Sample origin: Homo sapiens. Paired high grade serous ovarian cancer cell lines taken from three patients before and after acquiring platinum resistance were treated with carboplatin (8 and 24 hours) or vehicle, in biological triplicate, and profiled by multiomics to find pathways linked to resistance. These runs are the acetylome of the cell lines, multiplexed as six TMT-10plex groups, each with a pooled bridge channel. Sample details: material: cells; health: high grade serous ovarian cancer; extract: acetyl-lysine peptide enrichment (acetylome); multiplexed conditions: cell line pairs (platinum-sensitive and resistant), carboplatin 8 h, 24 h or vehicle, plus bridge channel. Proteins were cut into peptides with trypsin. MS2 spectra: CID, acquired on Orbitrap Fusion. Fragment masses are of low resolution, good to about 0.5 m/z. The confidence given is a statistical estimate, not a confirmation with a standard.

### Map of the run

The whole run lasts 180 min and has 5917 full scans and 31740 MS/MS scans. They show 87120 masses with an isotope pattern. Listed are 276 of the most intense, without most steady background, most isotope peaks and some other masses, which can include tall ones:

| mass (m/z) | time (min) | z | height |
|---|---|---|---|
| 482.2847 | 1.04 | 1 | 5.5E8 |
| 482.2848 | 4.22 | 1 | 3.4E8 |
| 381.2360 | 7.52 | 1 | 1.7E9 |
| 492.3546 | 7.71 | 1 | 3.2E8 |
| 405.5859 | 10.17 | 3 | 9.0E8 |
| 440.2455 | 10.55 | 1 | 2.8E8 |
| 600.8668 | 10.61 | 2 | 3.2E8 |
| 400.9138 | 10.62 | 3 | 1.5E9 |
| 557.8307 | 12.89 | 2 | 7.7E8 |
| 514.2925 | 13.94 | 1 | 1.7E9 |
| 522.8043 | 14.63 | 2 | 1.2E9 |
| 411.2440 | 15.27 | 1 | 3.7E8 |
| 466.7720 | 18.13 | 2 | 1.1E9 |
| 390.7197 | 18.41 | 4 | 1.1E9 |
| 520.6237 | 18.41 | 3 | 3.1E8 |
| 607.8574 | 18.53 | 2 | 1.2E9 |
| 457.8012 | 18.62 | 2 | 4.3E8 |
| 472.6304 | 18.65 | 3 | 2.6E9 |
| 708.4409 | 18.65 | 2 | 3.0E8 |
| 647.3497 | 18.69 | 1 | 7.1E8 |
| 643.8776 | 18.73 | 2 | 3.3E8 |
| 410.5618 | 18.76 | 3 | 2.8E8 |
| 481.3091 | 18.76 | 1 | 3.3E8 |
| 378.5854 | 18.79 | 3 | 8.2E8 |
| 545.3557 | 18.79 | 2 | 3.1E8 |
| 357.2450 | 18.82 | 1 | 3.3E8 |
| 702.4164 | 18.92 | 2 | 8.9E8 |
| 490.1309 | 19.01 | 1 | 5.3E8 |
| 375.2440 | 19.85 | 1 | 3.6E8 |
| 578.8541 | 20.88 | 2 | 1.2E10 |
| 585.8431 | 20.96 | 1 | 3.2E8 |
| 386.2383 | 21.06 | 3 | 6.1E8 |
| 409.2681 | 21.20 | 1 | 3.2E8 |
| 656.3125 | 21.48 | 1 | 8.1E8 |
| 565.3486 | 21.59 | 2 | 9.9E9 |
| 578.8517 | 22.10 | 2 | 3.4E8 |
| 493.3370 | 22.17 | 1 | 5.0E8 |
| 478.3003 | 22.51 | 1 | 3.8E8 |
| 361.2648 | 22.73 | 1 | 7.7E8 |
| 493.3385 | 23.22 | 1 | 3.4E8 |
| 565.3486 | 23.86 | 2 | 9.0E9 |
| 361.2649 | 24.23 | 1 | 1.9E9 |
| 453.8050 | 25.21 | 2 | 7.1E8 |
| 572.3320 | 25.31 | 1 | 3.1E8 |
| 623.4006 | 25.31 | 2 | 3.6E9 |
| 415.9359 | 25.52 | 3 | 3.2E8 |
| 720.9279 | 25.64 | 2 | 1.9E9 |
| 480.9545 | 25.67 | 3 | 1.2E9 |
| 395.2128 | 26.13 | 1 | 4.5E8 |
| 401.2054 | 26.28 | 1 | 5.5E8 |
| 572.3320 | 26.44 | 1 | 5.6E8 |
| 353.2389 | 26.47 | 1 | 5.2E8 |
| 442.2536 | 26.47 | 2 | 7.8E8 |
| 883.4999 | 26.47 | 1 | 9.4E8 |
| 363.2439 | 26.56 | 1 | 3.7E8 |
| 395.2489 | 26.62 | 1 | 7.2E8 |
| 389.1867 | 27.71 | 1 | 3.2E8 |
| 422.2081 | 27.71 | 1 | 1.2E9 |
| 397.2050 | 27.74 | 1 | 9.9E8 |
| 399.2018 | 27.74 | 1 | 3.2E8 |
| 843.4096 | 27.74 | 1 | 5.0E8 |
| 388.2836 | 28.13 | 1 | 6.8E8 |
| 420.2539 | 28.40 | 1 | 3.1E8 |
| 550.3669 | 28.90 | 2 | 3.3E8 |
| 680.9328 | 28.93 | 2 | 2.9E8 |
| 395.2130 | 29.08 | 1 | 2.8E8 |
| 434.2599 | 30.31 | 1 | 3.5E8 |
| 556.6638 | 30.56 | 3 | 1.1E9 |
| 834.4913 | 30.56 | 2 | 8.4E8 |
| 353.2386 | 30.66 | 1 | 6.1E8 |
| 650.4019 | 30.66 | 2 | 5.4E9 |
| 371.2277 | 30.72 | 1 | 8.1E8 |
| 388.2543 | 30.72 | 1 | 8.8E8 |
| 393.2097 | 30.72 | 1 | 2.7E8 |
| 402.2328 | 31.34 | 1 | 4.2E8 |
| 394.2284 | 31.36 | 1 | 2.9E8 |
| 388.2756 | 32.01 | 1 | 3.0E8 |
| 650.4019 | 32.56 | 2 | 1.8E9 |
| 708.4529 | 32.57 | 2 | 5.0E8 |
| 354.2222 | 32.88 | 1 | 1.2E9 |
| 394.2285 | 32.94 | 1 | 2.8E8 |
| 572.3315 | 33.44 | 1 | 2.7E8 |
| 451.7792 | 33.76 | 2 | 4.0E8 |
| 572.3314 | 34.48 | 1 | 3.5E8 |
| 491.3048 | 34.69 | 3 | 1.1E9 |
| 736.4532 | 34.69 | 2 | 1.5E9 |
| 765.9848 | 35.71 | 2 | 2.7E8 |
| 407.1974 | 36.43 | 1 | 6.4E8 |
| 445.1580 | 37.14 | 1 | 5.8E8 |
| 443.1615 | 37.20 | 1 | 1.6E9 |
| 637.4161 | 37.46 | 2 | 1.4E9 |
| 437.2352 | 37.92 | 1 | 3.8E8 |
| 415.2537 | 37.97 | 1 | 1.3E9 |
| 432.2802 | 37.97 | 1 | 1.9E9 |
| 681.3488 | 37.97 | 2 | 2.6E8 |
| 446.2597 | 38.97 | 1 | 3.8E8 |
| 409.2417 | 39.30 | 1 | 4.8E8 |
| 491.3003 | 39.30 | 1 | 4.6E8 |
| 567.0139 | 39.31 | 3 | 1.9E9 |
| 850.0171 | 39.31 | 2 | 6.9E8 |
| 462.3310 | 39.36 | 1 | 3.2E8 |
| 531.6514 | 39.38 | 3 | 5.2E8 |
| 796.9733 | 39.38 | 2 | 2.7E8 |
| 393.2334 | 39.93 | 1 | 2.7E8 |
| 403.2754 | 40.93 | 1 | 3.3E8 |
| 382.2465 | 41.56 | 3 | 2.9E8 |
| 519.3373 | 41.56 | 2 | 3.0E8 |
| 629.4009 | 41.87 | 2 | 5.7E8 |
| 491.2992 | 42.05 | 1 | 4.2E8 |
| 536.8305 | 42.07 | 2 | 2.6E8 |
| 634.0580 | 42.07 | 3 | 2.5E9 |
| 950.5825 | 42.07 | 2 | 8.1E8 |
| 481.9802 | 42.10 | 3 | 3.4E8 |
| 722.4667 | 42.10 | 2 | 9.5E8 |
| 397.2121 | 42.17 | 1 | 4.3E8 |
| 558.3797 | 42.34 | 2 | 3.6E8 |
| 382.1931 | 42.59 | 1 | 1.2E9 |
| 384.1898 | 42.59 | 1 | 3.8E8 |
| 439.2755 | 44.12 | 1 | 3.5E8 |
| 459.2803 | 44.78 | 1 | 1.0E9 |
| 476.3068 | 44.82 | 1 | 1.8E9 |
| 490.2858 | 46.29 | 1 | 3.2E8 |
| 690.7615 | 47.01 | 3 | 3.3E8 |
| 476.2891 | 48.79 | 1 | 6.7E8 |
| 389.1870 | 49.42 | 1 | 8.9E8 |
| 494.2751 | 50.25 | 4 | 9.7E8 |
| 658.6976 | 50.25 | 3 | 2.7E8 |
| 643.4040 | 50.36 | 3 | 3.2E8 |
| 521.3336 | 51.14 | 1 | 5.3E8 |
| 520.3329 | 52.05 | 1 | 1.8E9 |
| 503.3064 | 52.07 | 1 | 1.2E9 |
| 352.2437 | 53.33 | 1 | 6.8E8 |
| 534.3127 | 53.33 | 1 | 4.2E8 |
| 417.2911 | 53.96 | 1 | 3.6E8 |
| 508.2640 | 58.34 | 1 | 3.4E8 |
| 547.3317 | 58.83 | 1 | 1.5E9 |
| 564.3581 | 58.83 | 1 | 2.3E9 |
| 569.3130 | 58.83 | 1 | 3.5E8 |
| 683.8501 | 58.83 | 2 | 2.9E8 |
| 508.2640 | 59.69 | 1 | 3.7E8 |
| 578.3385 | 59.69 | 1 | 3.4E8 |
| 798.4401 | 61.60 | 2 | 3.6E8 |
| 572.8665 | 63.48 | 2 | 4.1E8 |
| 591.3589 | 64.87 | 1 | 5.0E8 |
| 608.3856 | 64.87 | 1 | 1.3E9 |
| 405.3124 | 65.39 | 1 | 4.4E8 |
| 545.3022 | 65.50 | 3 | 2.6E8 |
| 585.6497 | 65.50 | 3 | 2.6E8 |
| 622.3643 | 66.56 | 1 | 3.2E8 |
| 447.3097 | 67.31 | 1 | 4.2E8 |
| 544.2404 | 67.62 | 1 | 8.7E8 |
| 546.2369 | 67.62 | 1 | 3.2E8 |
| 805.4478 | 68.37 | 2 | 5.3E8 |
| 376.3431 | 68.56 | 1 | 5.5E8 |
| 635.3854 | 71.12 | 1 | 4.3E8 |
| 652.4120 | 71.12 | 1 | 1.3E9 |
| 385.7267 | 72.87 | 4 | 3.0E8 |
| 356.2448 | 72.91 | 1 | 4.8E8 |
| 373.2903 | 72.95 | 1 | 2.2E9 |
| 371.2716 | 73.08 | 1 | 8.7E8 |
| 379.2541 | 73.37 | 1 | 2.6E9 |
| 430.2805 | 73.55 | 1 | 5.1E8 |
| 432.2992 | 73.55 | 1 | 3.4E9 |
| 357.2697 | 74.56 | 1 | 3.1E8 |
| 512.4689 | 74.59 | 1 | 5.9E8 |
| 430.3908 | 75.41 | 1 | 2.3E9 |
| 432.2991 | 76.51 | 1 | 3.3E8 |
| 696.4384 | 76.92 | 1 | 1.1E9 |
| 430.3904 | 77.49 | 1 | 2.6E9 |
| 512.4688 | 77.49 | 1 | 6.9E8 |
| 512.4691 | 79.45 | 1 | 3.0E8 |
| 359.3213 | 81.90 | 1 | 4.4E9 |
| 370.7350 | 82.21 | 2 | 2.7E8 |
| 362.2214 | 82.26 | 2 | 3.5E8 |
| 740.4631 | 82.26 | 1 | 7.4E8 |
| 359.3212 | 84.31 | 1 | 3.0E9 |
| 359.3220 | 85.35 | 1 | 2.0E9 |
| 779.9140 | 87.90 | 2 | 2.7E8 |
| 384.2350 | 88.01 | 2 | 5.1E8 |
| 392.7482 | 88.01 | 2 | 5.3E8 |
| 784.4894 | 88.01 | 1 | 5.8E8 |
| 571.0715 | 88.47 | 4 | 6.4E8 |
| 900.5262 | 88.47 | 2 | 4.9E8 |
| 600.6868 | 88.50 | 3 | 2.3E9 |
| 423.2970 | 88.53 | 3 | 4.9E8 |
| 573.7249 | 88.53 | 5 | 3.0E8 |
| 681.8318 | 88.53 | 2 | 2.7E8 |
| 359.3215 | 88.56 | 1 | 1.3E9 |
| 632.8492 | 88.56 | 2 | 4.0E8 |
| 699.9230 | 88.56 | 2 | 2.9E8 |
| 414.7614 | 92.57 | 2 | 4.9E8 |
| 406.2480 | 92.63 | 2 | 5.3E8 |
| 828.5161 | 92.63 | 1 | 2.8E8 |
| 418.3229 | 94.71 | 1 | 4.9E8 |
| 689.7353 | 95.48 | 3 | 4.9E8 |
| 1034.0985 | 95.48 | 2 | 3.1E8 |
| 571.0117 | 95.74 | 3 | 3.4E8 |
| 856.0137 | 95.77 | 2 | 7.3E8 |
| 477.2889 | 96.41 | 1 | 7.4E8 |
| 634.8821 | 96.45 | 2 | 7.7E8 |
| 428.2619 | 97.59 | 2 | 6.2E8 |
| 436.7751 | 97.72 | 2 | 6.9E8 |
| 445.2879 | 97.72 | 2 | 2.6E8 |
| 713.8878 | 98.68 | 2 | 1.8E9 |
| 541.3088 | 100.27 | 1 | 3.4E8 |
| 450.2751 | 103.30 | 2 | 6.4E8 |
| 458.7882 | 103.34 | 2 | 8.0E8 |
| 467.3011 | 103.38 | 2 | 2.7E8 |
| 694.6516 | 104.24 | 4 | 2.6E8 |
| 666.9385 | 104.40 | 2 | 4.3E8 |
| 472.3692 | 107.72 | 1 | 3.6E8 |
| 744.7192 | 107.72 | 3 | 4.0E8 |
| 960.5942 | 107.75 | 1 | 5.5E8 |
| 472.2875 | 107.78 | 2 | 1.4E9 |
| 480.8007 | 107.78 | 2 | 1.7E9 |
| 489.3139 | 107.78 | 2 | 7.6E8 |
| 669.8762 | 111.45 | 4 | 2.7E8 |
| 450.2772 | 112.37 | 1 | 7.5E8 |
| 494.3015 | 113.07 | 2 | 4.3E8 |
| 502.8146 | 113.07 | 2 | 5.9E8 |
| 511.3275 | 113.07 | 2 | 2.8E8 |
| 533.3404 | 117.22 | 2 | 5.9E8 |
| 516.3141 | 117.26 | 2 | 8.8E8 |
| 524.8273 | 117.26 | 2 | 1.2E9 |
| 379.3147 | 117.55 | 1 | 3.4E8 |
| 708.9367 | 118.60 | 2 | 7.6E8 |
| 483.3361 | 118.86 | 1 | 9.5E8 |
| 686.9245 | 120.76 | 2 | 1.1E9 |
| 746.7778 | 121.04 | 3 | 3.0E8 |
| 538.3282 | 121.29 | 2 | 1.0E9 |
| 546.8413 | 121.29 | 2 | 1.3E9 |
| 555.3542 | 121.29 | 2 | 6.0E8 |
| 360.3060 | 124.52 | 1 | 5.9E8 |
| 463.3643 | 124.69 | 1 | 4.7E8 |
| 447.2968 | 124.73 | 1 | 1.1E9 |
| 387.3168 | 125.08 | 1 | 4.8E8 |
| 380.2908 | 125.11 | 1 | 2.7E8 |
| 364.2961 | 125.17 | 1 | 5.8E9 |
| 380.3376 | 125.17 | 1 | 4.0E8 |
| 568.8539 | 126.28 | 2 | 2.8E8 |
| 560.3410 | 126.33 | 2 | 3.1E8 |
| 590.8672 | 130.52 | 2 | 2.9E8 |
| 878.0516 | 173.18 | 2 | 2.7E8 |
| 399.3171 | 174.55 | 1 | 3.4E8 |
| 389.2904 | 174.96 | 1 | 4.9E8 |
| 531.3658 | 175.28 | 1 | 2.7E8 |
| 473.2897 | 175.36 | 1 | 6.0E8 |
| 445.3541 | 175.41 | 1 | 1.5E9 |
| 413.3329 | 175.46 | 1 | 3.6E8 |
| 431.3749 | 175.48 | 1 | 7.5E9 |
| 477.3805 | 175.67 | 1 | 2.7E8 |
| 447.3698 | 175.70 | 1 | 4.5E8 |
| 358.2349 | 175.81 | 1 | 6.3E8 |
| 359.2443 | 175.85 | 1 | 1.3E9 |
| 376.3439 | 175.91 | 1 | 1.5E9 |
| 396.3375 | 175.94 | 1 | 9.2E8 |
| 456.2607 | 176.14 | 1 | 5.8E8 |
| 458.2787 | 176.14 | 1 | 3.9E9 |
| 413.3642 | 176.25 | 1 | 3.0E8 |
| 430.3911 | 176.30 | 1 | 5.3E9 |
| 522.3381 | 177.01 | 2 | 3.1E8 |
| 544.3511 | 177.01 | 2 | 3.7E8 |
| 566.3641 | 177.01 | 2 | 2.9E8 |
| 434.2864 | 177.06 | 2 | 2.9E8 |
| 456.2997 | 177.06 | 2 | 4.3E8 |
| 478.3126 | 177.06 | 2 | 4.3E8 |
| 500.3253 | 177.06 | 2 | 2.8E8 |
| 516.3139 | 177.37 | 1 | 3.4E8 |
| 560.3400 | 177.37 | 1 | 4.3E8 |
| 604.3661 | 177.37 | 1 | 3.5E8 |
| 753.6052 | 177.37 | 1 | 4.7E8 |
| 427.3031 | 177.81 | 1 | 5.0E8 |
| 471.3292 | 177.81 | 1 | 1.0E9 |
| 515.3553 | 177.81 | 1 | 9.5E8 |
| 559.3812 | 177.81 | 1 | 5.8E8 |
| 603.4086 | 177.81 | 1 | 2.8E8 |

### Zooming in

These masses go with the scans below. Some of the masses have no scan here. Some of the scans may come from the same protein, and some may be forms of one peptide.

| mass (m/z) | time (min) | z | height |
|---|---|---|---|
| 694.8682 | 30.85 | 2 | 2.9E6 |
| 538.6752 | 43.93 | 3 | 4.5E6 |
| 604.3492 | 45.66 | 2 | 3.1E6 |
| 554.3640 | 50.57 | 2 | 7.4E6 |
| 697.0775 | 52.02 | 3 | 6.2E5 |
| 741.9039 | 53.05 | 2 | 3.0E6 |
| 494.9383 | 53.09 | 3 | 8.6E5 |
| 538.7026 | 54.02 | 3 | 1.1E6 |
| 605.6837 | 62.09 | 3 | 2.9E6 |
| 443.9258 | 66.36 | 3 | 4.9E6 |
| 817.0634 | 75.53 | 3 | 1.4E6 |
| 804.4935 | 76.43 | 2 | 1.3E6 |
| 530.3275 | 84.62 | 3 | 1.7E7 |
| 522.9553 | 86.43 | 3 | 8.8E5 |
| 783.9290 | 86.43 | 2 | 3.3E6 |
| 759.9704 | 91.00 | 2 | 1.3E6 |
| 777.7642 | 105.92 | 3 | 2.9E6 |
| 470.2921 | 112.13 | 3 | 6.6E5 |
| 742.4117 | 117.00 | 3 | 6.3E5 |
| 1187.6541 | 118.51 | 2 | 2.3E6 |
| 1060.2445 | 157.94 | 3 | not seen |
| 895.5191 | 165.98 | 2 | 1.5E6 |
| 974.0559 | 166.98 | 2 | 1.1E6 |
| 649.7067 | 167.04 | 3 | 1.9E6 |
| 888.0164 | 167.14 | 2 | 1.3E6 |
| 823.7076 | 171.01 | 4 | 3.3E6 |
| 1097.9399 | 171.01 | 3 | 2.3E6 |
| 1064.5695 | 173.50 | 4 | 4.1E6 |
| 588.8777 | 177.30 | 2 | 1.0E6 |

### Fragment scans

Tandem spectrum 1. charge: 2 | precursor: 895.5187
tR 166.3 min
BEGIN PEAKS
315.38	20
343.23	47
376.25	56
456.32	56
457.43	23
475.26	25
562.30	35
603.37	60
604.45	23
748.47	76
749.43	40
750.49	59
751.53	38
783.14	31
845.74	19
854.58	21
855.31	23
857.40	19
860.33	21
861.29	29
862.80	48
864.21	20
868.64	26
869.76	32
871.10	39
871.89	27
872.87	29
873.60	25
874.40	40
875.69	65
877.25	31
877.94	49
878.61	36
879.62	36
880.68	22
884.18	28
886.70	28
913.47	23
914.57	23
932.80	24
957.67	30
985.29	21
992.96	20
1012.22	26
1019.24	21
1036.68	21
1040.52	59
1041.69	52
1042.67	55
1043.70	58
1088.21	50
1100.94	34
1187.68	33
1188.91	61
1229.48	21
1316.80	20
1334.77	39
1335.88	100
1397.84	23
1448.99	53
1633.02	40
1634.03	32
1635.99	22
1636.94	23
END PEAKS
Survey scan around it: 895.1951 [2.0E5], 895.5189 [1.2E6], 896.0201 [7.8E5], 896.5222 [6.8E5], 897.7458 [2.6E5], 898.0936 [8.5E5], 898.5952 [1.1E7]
Interpreted peaks: 376.25 is y1+ | 475.26 is y2+ | 562.30 is y3+ | 748.47 is y4+ | 1040.52 is y6+ | 1187.68 is y7+ | 1334.77 is y8+ | 343.23 is b1+ | 456.32 is b2+ | 603.37 is b3+ | 750.49 is b4+ | 913.47 is b5+ | 1042.67 is b6+ | 315.38 is a1+ | 886.70 is precursor-H2O++ | 457.43 is b2+ isotope | 604.45 is b3+ isotope | 749.43 is y4+ isotope
Candidate: [TMT6plex]-LIFFYEWSVK[TMT6plex]
Match confidence: 99%

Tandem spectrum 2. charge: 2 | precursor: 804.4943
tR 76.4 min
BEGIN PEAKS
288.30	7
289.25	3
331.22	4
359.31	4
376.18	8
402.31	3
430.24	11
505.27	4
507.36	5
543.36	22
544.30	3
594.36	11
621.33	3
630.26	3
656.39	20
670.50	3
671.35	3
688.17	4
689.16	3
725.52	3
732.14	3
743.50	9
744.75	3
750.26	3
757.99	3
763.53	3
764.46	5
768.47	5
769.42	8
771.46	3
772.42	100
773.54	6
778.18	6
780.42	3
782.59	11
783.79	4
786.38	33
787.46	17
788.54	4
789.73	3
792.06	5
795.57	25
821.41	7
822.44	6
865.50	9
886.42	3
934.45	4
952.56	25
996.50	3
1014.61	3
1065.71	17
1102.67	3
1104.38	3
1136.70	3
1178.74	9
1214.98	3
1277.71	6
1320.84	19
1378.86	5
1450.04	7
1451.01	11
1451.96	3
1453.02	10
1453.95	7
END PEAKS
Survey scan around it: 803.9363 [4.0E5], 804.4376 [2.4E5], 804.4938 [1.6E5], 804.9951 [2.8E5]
Interpreted peaks: 376.18 is y1+ | 507.36 is y2+ | 594.36 is y3+ | 764.46 is y4+ | 865.50 is y5+ | 952.56 is y6+ | 1065.71 is y7+ | 1178.74 is y8+ | 1277.71 is y9+ | 331.22 is b1+ | 430.24 is b2+ | 543.36 is b3+ | 656.39 is b4+ | 743.50 is b5+ | 1014.61 is b7+ | 359.31 is y1-NH3+ | 934.45 is y6-H2O+ | 725.52 is b5-H2O+ | 402.31 is a2+ | 795.57 is precursor-H2O++ | 544.30 is b3+ isotope
Candidate: [TMT6plex]-TVLLSTK[Acetyl]SMK[TMT6plex]
Match confidence: 99%

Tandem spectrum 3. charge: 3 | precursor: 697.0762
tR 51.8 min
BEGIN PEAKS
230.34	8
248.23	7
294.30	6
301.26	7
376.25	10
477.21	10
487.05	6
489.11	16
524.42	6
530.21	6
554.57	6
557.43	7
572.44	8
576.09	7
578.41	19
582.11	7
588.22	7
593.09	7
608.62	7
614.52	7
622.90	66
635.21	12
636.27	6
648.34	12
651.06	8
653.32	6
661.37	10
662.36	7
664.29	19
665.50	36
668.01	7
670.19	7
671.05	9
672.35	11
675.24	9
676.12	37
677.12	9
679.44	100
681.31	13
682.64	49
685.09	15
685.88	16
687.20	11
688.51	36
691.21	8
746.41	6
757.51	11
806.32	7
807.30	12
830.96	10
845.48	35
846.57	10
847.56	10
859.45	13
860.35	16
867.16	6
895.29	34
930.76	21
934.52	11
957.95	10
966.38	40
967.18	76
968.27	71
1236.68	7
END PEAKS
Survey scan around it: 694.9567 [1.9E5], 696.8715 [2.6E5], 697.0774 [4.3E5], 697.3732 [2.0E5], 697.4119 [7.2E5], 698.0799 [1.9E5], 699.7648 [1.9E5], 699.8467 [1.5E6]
Interpreted peaks: 376.25 is y1+ | 477.21 is y2+ | 635.21 is y4+ | 845.48 is y6+ | 672.35 is y11++ | 757.51 is y12++ | 830.96 is y13++ | 554.57 is y13+++ | 859.45 is y14++ | 895.29 is y15++ | 301.26 is b1+ | 746.41 is b5+ | 934.52 is b7+ | 622.90 is b10++ | 807.30 is b14++ | 578.41 is y3+ or y9++ | 691.21 is precursor-H2O+++ | 636.27 is y4+ isotope | 846.57 is y6+ isotope
Candidate: [TMT6plex]-AAGFK[Acetyl]TSPGRPLGTTK[TMT6plex]
Match confidence: 99%

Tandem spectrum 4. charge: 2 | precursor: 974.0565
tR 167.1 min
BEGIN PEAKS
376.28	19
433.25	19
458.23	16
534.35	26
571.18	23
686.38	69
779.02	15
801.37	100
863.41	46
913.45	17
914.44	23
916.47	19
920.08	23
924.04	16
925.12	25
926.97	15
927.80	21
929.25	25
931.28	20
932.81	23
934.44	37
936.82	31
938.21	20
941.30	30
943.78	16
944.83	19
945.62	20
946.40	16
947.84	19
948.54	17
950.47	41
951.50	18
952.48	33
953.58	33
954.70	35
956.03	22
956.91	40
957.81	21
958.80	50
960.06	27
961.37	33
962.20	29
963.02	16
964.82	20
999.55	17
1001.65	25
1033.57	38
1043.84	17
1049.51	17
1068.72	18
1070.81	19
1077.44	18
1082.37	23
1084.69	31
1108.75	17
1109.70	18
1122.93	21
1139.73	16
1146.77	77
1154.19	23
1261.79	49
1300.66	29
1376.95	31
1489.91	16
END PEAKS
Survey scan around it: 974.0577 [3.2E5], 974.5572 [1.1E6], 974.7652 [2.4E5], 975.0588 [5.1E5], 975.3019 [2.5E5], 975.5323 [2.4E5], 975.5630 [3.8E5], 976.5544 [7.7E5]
Interpreted peaks: 376.28 is y1+ | 433.25 is y2+ | 534.35 is y3+ | 863.41 is y6+ | 1033.57 is y7+ | 1146.77 is y8+ | 1261.79 is y9+ | 1376.95 is y10+ | 1489.91 is y11+ | 458.23 is b2+ | 571.18 is b3+ | 686.38 is b4+ | 801.37 is b5+ | 914.44 is b6+ | 1084.69 is b7+ | 1300.66 is b9+
Candidate: [TMT6plex]-DLLDDLK[Acetyl]SELTGK[TMT6plex]
Match confidence: 99%

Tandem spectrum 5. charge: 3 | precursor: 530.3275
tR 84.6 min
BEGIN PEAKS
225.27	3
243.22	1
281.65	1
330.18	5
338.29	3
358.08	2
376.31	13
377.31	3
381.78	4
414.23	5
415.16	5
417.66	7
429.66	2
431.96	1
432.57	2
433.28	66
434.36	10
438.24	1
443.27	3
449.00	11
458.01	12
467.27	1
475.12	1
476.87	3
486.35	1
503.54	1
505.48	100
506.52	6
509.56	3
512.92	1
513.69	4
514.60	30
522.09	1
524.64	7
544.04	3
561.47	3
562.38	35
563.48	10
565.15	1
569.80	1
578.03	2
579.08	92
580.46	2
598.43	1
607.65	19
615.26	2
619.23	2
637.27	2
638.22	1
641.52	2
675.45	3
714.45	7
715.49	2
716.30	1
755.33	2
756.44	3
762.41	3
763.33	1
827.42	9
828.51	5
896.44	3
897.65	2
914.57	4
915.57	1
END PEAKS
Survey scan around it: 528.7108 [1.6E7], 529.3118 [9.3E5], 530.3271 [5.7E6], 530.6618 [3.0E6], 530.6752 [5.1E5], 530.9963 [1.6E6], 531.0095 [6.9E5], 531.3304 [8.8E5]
Interpreted peaks: nothing assigned
Candidate: no peptide assigned

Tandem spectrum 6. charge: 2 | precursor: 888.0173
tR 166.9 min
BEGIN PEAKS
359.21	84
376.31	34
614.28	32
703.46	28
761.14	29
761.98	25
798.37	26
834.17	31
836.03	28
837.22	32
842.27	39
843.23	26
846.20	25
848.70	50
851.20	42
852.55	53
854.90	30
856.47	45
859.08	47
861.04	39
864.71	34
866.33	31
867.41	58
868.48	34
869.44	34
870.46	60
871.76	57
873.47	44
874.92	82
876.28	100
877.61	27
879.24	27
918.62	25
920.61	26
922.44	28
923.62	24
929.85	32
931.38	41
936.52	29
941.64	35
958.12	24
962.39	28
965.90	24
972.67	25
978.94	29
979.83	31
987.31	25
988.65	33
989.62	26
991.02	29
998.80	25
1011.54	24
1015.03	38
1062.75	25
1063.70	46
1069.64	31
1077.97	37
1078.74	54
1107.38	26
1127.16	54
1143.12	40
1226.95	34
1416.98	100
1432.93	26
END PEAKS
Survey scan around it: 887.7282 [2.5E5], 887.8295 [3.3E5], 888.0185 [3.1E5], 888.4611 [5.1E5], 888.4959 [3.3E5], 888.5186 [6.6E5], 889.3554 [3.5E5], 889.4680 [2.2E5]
Interpreted peaks: 1432.93 is y14+ | 614.28 is b4+ | 931.38 is b7+ | 879.24 is precursor-H2O++
Candidate: [TMT6plex]-LSALM[Oxidation]VATGRARGAR
Match confidence: 45%
Lower-ranked matches: [TMT6plex]-LSALFINLISDPSR, probability 10%
More than one sequence is compatible with the scan.

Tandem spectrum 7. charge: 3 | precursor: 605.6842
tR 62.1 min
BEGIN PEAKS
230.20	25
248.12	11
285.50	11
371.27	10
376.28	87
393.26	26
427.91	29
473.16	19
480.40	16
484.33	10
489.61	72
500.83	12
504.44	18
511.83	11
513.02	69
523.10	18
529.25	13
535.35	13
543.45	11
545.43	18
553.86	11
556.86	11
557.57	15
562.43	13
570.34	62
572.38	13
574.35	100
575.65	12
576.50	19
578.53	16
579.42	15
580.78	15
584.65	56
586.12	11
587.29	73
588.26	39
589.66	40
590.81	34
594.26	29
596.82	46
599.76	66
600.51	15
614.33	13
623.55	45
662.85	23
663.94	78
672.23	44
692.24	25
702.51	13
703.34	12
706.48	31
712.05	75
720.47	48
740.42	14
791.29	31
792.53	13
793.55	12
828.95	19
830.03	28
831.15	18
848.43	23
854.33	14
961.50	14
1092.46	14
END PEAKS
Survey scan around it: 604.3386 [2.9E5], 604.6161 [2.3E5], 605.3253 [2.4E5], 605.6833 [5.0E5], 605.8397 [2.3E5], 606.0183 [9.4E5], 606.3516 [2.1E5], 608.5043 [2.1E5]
Interpreted peaks: 376.28 is y1+ | 570.34 is y3+ | 740.42 is y4+ | 854.33 is y5+ | 427.91 is y5++ | 484.33 is y6++ | 513.02 is y7++ | 562.43 is y8++ | 712.05 is y11++ | 393.26 is b1+ | 692.24 is b4+ | 791.29 is b5+ | 848.43 is b6+ | 961.50 is b7+ | 623.55 is b9++ | 720.47 is b11++ | 529.25 is b8-H2O++ | 614.33 is b9-H2O++ | 599.76 is precursor-H2O+++
Candidate: [TMT6plex]-YPMAVGLNK[Acetyl]GHK[TMT6plex]
Match confidence: 99%

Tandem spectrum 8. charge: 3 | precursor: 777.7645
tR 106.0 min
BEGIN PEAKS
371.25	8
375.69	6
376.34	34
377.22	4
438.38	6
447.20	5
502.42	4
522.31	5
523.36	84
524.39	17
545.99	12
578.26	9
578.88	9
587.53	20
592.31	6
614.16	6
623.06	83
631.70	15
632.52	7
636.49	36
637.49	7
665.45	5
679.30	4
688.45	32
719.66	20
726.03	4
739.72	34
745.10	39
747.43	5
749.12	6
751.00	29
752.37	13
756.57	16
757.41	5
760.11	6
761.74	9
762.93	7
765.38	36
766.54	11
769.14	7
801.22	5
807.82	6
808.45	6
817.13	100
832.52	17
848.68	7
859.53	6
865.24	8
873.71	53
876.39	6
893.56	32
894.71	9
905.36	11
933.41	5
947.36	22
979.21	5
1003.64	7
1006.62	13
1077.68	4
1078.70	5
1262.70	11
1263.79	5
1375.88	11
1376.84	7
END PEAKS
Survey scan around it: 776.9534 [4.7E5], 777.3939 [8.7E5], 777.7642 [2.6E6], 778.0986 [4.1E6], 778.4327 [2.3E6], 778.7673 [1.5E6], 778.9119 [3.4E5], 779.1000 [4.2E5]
Interpreted peaks: 376.34 is y1+ | 523.36 is y2+ | 636.49 is y3+ | 756.57 is y11++ | 1006.62 is b8+ | 1376.84 is b11+ | 848.68 is b14++ | 905.36 is b15++ | 524.39 is y2+ isotope | 637.49 is y3+ isotope
Candidate: [TMT6plex]-M[Oxidation]DSLGAVSTRLGFDLFK[TMT6plex]
Match confidence: 80%

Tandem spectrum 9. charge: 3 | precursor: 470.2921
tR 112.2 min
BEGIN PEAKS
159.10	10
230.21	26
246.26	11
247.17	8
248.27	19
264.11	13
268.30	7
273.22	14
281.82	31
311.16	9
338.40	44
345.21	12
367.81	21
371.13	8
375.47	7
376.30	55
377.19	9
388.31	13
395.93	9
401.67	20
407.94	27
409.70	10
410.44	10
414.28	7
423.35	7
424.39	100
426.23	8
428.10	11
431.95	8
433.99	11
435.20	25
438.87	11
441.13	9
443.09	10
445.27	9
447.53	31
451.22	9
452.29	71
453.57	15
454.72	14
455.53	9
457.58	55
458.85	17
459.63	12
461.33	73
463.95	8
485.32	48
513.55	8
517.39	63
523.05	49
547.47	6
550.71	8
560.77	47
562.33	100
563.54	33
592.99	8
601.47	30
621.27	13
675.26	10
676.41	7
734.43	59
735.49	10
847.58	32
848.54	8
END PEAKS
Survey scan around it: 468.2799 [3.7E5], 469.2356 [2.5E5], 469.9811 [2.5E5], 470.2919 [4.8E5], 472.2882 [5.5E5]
Interpreted peaks: 376.30 is y1+ | 562.33 is y2+ | 281.82 is y2++ | 675.26 is y3+ | 338.40 is y3++ | 345.21 is b1+ | 621.27 is b3+ | 734.43 is b4+ | 367.81 is b4++ | 847.58 is b5+ | 424.39 is b5++ | 517.39 is b6++ | 159.10 is Imm-W | 377.19 is y1+ isotope | 735.49 is b4+ isotope | 848.54 is b5+ isotope
Candidate: [TMT6plex]-DLYILWK[TMT6plex]
Match confidence: 95%

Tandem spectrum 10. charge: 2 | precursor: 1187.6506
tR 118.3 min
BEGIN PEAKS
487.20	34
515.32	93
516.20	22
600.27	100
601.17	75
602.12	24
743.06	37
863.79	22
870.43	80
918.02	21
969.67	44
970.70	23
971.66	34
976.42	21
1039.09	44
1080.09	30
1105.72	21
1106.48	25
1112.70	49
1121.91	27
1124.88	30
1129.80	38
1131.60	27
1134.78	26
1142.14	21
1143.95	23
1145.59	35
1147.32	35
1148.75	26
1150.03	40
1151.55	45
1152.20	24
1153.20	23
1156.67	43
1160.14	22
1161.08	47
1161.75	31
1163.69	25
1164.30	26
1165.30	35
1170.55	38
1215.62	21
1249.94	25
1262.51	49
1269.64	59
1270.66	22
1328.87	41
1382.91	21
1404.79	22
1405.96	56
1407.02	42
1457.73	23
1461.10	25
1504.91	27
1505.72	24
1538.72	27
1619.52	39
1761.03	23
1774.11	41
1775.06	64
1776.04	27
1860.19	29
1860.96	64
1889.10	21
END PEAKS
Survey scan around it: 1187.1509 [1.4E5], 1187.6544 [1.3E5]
Interpreted peaks: 600.27 is y5+ | 1105.72 is y9+ | 1404.79 is y12+ | 1761.03 is y15+ | 515.32 is b3+ | 1170.55 is b9+ | 1269.64 is b10+ | 1382.91 is b11+ | 1775.06 is b14+ | 487.20 is y4+ or a3+ | 516.20 is b3+ isotope | 1270.66 is b10+ isotope | 1776.04 is b14+ isotope
Candidate: [TMT6plex]-GIDVQ[Deamidated]QVSLVINYDLPTNR
Match confidence: 35%

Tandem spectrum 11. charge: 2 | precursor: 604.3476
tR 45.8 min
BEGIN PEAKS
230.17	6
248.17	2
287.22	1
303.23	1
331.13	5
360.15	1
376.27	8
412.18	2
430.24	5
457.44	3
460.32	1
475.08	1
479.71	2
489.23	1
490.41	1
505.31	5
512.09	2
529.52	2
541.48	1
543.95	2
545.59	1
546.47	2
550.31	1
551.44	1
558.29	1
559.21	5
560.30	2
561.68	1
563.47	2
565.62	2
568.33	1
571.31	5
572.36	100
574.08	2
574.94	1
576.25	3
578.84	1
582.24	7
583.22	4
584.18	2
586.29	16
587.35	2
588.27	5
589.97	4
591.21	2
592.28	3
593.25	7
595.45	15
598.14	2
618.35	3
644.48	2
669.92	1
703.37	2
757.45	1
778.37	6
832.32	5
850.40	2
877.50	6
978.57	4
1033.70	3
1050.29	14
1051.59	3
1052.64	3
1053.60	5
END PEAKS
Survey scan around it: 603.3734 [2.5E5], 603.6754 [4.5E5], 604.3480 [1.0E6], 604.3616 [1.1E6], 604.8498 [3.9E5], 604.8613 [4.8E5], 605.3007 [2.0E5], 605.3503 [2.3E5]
Interpreted peaks: nothing assigned
Candidate: unidentified

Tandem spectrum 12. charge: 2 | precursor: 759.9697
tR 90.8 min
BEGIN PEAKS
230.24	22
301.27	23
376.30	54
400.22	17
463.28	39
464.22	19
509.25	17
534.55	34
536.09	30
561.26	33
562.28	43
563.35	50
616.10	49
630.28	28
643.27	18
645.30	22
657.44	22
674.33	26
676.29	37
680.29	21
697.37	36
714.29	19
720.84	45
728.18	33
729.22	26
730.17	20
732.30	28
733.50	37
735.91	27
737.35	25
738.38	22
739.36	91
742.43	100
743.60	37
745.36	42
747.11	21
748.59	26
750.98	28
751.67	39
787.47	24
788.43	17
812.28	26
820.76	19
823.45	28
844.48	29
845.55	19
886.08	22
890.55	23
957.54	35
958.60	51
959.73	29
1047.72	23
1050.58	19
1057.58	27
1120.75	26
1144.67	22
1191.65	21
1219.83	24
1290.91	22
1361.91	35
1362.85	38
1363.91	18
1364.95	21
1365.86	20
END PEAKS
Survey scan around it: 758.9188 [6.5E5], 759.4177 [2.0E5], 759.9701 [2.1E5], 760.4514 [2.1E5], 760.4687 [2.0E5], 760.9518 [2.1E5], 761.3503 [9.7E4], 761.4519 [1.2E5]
Interpreted peaks: 376.30 is y1+ | 463.28 is y2+ | 562.28 is y3+ | 732.30 is y4+ | 845.55 is y5+ | 958.60 is y6+ | 301.27 is b1+ | 561.26 is b3+ | 674.33 is b4+ | 787.47 is b5+ | 957.54 is b6+ | 750.98 is precursor-H2O++ | 959.73 is y6+ isotope
Candidate: [TMT6plex]-AMELLK[Acetyl]VSK[TMT6plex]
Match confidence: 99%

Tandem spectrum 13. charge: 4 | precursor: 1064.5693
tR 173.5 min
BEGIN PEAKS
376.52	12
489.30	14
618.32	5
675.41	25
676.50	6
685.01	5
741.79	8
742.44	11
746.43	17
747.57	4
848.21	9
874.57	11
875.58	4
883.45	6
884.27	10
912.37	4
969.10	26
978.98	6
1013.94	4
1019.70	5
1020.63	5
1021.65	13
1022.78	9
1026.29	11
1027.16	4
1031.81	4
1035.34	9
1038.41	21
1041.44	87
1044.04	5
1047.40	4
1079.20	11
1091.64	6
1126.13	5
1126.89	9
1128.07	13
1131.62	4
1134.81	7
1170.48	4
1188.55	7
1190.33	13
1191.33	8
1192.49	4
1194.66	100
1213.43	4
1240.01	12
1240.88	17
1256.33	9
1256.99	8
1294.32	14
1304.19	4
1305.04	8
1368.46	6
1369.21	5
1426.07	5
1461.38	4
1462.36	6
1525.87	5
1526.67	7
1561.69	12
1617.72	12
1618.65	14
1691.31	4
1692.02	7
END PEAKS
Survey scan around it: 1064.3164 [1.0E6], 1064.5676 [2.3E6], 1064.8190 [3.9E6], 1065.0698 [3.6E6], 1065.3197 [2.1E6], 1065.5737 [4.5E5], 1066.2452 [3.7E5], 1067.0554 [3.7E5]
Interpreted peaks: 376.52 is y1+ | 489.30 is y2+ | 618.32 is y3+ | 675.41 is y4+ | 746.43 is y5+ | 874.57 is y6+ | 1021.65 is y7+ | 1134.81 is y8+ | 1038.41 is y17++ | 848.21 is b13++ | 883.45 is b14++ | 1026.29 is b17++ | 1126.13 is b19++ | 1190.33 is b20++ | 1240.01 is b21++ | 1304.19 is b22++ | 1368.46 is b23++ | 1461.38 is b25++ | 1617.72 is b28++ | 1194.66 is b9-NH3+ | 676.50 is y4+ isotope | 747.57 is y5+ isotope | 875.58 is y6+ isotope | 1022.78 is y7+ isotope
Candidate: [TMT6plex]-MLVVLLQANRDPDAGIDEAQVEQDAQALFQAGELK[TMT6plex] at M+1
Match confidence: 45%
Lower-ranked matches: [TMT6plex]-MLVVLLQ[Deamidated]ANRDPDAGIDEAQVEQDAQALFQAGELK[TMT6plex], probability 15%; [TMT6plex]-MLVVLLQAN[Deamidated]RDPDAGIDEAQVEQDAQALFQAGELK[TMT6plex], probability 10%; [TMT6plex]-MLVVLLQANRDPDAGIDEAQVEQ[Deamidated]DAQALFQAGELK[TMT6plex], probability 5%

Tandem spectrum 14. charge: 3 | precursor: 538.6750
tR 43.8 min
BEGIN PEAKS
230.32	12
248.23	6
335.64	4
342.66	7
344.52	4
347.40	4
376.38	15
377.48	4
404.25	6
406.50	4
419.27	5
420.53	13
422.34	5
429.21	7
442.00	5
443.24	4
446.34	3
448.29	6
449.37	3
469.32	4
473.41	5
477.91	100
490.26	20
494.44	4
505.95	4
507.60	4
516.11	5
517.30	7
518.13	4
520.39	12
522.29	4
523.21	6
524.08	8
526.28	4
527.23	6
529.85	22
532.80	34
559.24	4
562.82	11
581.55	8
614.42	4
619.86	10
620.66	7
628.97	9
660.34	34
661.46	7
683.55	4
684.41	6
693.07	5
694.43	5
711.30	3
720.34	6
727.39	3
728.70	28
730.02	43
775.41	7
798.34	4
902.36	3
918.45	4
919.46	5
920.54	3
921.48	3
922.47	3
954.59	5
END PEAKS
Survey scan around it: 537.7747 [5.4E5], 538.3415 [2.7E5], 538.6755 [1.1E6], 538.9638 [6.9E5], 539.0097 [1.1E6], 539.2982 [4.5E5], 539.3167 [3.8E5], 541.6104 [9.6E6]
Interpreted peaks: 376.38 is y1+ | 490.26 is y2+ | 660.34 is y3+ | 775.41 is y4+ | 420.53 is b5++ | 954.59 is b6+ | 477.91 is b6++ | 562.82 is b7++ | 619.86 is b8++ | 532.80 is precursor-H2O+++ | 377.48 is y1+ isotope | 661.46 is y3+ isotope
Candidate: [TMT6plex]-RLVIQDK[Acetyl]NK[TMT6plex]
Match confidence: 99%

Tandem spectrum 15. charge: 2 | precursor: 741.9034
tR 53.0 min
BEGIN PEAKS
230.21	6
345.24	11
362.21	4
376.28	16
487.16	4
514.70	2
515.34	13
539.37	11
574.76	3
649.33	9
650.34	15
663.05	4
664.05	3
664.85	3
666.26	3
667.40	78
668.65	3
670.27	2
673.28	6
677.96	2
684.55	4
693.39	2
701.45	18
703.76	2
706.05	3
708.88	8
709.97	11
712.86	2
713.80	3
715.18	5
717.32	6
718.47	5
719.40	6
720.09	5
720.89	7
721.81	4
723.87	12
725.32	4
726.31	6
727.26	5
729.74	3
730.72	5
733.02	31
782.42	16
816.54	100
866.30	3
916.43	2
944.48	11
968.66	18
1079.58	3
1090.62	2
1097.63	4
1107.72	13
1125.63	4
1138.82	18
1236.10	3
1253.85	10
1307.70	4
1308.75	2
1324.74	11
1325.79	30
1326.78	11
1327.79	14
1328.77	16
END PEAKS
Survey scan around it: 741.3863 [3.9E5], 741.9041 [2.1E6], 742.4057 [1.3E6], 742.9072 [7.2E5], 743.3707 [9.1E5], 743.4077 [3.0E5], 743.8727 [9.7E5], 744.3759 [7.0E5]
Interpreted peaks: 376.28 is y1+ | 539.37 is y2+ | 667.40 is y3+ | 782.42 is y4+ | 968.66 is y5+ | 1138.82 is y6+ | 345.24 is b1+ | 515.34 is b2+ | 701.45 is b3+ | 816.54 is b4+ | 944.48 is b5+ | 1107.72 is b6+ | 649.33 is y3-H2O+ | 650.34 is y3-NH3+ | 1090.62 is b6-NH3+ | 1079.58 is a6+ | 733.02 is precursor-H2O++
Candidate: [TMT6plex]-DK[Acetyl]WDQYK[TMT6plex]
Match confidence: 99%

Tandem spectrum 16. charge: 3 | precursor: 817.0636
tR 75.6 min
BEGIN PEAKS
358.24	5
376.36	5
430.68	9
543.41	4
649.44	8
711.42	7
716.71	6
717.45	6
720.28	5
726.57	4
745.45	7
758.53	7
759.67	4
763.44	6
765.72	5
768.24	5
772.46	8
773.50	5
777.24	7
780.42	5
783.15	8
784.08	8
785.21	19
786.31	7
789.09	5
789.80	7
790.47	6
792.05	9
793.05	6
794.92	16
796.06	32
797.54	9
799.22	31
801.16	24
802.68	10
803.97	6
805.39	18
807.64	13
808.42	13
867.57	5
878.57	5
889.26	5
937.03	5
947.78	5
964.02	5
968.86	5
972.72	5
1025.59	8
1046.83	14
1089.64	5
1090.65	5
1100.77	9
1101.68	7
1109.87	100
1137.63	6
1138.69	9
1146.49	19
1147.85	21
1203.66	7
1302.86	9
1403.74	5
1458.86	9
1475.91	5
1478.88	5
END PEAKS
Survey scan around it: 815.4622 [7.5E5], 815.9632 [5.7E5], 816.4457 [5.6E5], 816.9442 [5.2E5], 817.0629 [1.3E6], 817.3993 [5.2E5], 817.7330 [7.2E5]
Interpreted peaks: 1046.83 is y17++ | 358.24 is b1+ | 649.44 is b3+ | 720.28 is b4+ | 878.57 is b6+ | 1025.59 is b7+ | 1138.69 is b8+ | 1109.87 is b16++ | 1100.77 is b16-H2O++
Candidate: [TMT6plex]-QYQATGFLWEQYSDRDGR
Match confidence: 65%

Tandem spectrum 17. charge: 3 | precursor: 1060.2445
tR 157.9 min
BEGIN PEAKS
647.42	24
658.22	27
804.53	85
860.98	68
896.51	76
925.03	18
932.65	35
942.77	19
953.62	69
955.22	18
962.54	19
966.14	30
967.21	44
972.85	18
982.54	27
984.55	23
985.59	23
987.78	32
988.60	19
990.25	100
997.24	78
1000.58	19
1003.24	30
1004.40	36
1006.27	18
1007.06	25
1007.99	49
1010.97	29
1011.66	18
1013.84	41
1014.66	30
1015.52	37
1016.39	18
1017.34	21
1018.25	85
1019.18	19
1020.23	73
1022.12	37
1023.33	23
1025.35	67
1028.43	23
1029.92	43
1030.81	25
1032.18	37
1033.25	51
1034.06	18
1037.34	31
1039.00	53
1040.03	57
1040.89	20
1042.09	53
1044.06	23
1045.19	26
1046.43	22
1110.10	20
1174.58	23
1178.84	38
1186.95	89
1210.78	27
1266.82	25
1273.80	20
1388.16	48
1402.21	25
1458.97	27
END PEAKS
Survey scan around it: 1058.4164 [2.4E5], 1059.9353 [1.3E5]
Interpreted peaks: 647.42 is y4+ | 1186.95 is y9+ | 1273.80 is y10+ | 1388.16 is y11+ | 1458.97 is y12+ | 1178.84 is b9+ | 804.53 is b12++ | 860.98 is b13++ | 896.51 is b14++ | 953.62 is b15++ | 997.24 is b16++ | 1110.10 is b18++ | 1266.82 is b21++ | 942.77 is y7-H2O+ | 932.65 is b7+ or y15++
Candidate: [TMT6plex]-GLALNFSVFHYEIANSPEEAISLAK[TMT6plex]
Match confidence: 99%

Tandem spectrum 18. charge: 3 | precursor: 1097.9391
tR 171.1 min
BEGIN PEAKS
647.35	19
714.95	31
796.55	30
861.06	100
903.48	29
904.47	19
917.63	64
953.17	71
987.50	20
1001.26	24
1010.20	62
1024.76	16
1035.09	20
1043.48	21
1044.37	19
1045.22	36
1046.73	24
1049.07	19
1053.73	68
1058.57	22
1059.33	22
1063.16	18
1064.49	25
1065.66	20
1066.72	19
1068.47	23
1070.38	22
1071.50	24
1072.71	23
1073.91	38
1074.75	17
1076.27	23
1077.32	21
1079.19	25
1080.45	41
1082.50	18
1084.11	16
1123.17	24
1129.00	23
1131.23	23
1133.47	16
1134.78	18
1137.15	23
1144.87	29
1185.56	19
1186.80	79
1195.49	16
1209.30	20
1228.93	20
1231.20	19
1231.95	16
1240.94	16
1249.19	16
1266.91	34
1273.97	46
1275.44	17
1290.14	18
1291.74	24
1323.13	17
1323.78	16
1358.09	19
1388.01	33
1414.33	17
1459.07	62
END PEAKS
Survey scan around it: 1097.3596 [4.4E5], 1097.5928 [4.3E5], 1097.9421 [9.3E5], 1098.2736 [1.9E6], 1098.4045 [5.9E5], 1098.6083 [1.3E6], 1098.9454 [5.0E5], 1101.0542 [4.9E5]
Relative to scan 17, the neutral mass is about 113.08 Da heavier. Shared peaks include scan 17's y9+, y10+ and y11+. Moved by the same mass, divided by the ion's charge: scan 17's b9+ to 1291.74 (b10+ here), b12++ to 861.06 (b13++ here), b13++ to 917.63 (b14++ here), b14++ to 953.17 (b15++ here), b15++ to 1010.20 (b16++ here).
Interpreted peaks: 1186.80 is y9+ | 1273.97 is y10+ | 1388.01 is y11+ | 1144.87 is b9+ | 1291.74 is b10+ | 714.95 is b11++ | 796.55 is b12++ | 861.06 is b13++ | 917.63 is b14++ | 953.17 is b15++ | 1010.20 is b16++ | 1053.73 is b17++ | 1231.20 is b20++ | 1266.91 is b21++ | 1001.26 is y16++ or b16-H2O++ | 1459.07 is y12+ or b25++
Candidate: [TMT6plex]-LGLALNFSVFHYEIANSPEEAISLAK[TMT6plex]
Match confidence: 99%

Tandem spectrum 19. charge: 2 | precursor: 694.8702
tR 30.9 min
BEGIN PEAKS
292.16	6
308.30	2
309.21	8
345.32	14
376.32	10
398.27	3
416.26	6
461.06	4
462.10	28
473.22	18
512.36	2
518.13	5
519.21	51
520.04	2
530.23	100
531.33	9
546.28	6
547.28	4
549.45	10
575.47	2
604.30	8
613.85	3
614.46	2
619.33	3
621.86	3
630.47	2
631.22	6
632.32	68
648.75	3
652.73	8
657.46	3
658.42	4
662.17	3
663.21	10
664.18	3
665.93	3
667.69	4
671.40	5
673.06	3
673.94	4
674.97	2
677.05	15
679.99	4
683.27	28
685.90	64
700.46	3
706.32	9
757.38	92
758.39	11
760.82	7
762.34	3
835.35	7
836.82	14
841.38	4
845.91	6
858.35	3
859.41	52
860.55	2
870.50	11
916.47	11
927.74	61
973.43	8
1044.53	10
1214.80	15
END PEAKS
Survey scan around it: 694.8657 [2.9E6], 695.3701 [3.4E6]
Interpreted peaks: 345.32 is y3+ | 416.26 is y4+ | 758.39 is y7+ | 859.41 is y8+ | 916.47 is y9+ | 473.22 is b3+ | 631.22 is b5+ | 973.43 is b8+ | 1044.53 is b9+ | 398.27 is y4-H2O+ | 530.23 is b4+ or y5+ | 685.90 is precursor-H2O++ | 860.55 is y8+ isotope
Candidate: [TMT6plex]-GADGTDINAVAR
Match confidence: 98%

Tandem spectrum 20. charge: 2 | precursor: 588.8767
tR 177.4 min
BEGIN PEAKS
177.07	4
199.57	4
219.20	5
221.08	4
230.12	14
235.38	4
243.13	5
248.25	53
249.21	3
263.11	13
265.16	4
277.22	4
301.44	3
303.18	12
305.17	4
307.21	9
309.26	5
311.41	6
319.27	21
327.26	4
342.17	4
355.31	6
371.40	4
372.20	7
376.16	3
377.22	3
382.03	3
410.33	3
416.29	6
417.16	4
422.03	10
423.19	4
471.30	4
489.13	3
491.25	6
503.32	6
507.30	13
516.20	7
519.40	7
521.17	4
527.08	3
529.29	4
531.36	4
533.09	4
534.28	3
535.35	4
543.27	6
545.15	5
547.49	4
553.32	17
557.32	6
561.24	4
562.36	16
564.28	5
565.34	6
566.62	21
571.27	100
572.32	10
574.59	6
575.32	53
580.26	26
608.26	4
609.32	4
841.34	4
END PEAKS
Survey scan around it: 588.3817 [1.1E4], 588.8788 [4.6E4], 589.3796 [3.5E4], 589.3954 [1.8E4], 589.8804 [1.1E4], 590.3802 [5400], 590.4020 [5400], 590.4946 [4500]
Interpreted peaks: nothing assigned
Candidate: no peptide assigned

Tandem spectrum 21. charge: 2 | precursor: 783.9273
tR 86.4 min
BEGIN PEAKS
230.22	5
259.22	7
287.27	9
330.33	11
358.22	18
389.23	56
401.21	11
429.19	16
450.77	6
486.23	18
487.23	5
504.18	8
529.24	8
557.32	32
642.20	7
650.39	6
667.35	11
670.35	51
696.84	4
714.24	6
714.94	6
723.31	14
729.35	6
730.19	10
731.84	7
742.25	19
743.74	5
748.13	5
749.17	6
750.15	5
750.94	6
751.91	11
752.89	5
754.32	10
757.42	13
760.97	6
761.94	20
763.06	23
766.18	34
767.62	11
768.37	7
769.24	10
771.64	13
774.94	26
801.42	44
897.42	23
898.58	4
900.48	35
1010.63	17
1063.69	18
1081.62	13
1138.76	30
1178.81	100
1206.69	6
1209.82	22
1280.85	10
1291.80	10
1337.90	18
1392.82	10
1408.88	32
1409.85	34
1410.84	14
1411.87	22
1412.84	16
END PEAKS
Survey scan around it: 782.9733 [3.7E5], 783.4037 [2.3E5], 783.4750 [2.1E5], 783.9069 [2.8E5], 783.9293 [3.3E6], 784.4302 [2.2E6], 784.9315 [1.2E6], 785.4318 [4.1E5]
Interpreted peaks: 389.23 is y3+ | 504.18 is y4+ | 667.35 is y5+ | 897.42 is y7+ | 1010.63 is y8+ | 1081.62 is y9+ | 1138.76 is y10+ | 287.27 is b1+ | 358.22 is b2+ | 429.19 is b3+ | 486.23 is b4+ | 557.32 is b5+ | 670.35 is b6+ | 801.42 is b7+ | 900.48 is b8+ | 1063.69 is b9+ | 1291.80 is b11+ | 1392.82 is b12+ | 650.39 is y5-NH3+ | 330.33 is a2+ | 401.21 is a3+ | 529.24 is a5+ | 774.94 is precursor-H2O++ | 898.58 is y7+ isotope
Candidate: [TMT6plex]-GAAGALMVYDITR
Match confidence: 99%

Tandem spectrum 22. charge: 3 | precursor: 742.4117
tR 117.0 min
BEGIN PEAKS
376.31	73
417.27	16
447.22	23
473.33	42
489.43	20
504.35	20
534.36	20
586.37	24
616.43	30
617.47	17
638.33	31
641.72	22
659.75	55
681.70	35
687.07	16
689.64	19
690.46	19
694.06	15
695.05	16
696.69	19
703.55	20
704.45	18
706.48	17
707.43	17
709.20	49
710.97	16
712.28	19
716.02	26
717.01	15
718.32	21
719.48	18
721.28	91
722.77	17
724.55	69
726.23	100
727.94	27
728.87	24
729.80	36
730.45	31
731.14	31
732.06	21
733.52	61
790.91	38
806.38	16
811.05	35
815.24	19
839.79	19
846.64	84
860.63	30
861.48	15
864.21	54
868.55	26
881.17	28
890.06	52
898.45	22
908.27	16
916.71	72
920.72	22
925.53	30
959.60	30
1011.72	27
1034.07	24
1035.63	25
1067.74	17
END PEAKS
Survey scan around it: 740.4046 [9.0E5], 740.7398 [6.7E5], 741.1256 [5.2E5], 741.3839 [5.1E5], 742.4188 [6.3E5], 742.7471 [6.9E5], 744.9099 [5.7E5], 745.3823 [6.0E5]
Interpreted peaks: 376.31 is y1+ | 447.22 is y2+ | 534.36 is y3+ | 696.69 is y11++ | 616.43 is b9++ | 811.05 is b12++ | 846.64 is b13++ | 890.06 is b14++ | 881.17 is b14-H2O++ | 916.71 is b15-H2O++ | 925.53 is b15++ or y15-H2O++
Candidate: [TMT6plex]-QFAEENGLLFLEASAK[TMT6plex]
Match confidence: 65%

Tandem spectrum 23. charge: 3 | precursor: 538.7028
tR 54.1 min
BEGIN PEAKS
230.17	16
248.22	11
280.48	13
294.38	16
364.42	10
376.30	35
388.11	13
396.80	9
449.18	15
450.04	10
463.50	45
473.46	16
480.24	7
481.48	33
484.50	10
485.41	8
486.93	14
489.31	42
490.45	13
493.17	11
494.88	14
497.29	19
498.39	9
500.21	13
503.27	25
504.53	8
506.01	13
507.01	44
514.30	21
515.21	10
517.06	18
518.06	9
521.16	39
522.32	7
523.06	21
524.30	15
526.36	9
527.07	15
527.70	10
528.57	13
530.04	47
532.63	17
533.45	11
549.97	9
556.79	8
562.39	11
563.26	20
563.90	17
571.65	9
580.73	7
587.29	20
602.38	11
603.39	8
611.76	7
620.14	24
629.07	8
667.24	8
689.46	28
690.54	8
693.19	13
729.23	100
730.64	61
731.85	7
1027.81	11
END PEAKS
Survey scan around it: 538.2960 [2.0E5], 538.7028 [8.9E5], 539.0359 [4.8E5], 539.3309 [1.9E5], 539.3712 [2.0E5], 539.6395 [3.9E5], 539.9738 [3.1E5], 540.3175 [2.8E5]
Interpreted peaks: 376.30 is y1+ | 489.31 is y2+ | 602.38 is y3+ | 689.46 is y4+ | 1027.81 is y7+ | 514.30 is y7++ | 587.29 is b1+ | 294.38 is b1++ | 463.50 is b4++ | 507.01 is b5++ | 563.26 is b6++ | 620.14 is b7++ | 490.45 is y2+ isotope | 690.54 is y4+ isotope
Candidate: [TMT6plex]-K[TMT6plex]PAK[Acetyl]SILK[TMT6plex]
Match confidence: 99%

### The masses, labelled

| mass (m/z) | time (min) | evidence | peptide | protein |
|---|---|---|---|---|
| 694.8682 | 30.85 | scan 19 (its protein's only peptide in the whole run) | [TMT6plex]-GADGTDINAVAR | EML2 (rests on one peptide) |
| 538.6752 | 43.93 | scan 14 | [TMT6plex]-RLVIQDK[Acetyl]NK[TMT6plex] | RPL5 |
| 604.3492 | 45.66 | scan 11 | not assigned | - |
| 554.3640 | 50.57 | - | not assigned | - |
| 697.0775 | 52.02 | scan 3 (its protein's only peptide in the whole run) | [TMT6plex]-AAGFK[Acetyl]TSPGRPLGTTK[TMT6plex] | C5orf24 (rests on one peptide) |
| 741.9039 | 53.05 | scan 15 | [TMT6plex]-DK[Acetyl]WDQYK[TMT6plex] | CHERP |
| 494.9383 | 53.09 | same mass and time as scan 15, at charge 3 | [TMT6plex]-DK[Acetyl]WDQYK[TMT6plex] | CHERP |
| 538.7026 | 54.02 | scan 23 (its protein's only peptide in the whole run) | [TMT6plex]-K[TMT6plex]PAK[Acetyl]SILK[TMT6plex] | RPRD2 (rests on one peptide) |
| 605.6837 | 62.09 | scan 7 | [TMT6plex]-YPMAVGLNK[Acetyl]GHK[TMT6plex] | RPL36 |
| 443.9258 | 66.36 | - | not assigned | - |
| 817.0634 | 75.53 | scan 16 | [TMT6plex]-QYQATGFLWEQYSDRDGR (uncertain) | MOGS, if the peptide is right |
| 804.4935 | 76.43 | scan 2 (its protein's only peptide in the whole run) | [TMT6plex]-TVLLSTK[Acetyl]SMK[TMT6plex] | MSL2 (rests on one peptide) |
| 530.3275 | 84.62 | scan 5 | not assigned | - |
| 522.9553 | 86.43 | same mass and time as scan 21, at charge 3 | [TMT6plex]-GAAGALMVYDITR | RAB14 |
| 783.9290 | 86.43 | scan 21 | [TMT6plex]-GAAGALMVYDITR | RAB14 |
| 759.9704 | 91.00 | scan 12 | [TMT6plex]-AMELLK[Acetyl]VSK[TMT6plex] | RPL36 |
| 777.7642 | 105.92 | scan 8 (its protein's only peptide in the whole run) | [TMT6plex]-M[Oxidation]DSLGAVSTRLGFDLFK[TMT6plex] (uncertain) | SERPINB13, if the peptide is right (rests on one peptide) |
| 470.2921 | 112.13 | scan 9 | [TMT6plex]-DLYILWK[TMT6plex] | DPP3 |
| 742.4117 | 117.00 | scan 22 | [TMT6plex]-QFAEENGLLFLEASAK[TMT6plex] (uncertain) | RAB14, if the peptide is right |
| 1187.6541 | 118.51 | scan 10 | [TMT6plex]-GIDVQ[Deamidated]QVSLVINYDLPTNR (only a guess) | EIF4A1 (or a close relative), if the peptide is right |
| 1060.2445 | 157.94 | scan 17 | [TMT6plex]-GLALNFSVFHYEIANSPEEAISLAK[TMT6plex] | SFN |
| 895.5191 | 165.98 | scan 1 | [TMT6plex]-LIFFYEWSVK[TMT6plex] | AHSA1 |
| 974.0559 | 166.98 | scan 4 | [TMT6plex]-DLLDDLK[Acetyl]SELTGK[TMT6plex] | ANXA5 |
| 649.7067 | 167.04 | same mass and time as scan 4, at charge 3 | [TMT6plex]-DLLDDLK[Acetyl]SELTGK[TMT6plex] | ANXA5 |
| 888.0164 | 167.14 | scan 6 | [TMT6plex]-LSALM[Oxidation]VATGRARGAR (only a guess) | - |
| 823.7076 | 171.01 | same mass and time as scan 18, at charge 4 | [TMT6plex]-LGLALNFSVFHYEIANSPEEAISLAK[TMT6plex] | SFN |
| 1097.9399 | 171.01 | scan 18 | [TMT6plex]-LGLALNFSVFHYEIANSPEEAISLAK[TMT6plex] | SFN |
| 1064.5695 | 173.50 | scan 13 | [TMT6plex]-MLVVLLQANRDPDAGIDEAQVEQDAQALFQAGELK[TMT6plex] at M+1 (only a guess) | ANXA5, if the peptide is right |
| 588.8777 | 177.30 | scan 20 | not assigned | - |

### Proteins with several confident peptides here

- Scans 7 and 12: 2 peptides of Large ribosomal subunit protein eL36 (RPL36, Q9Y3U8). These scans cover residues 5-16 and 57-65 of its 105 residues.
- Scans 17 and 18: 2 peptides of 14-3-3 protein sigma (SFN, P31947). These scans cover residues 170-195 of its 248 residues.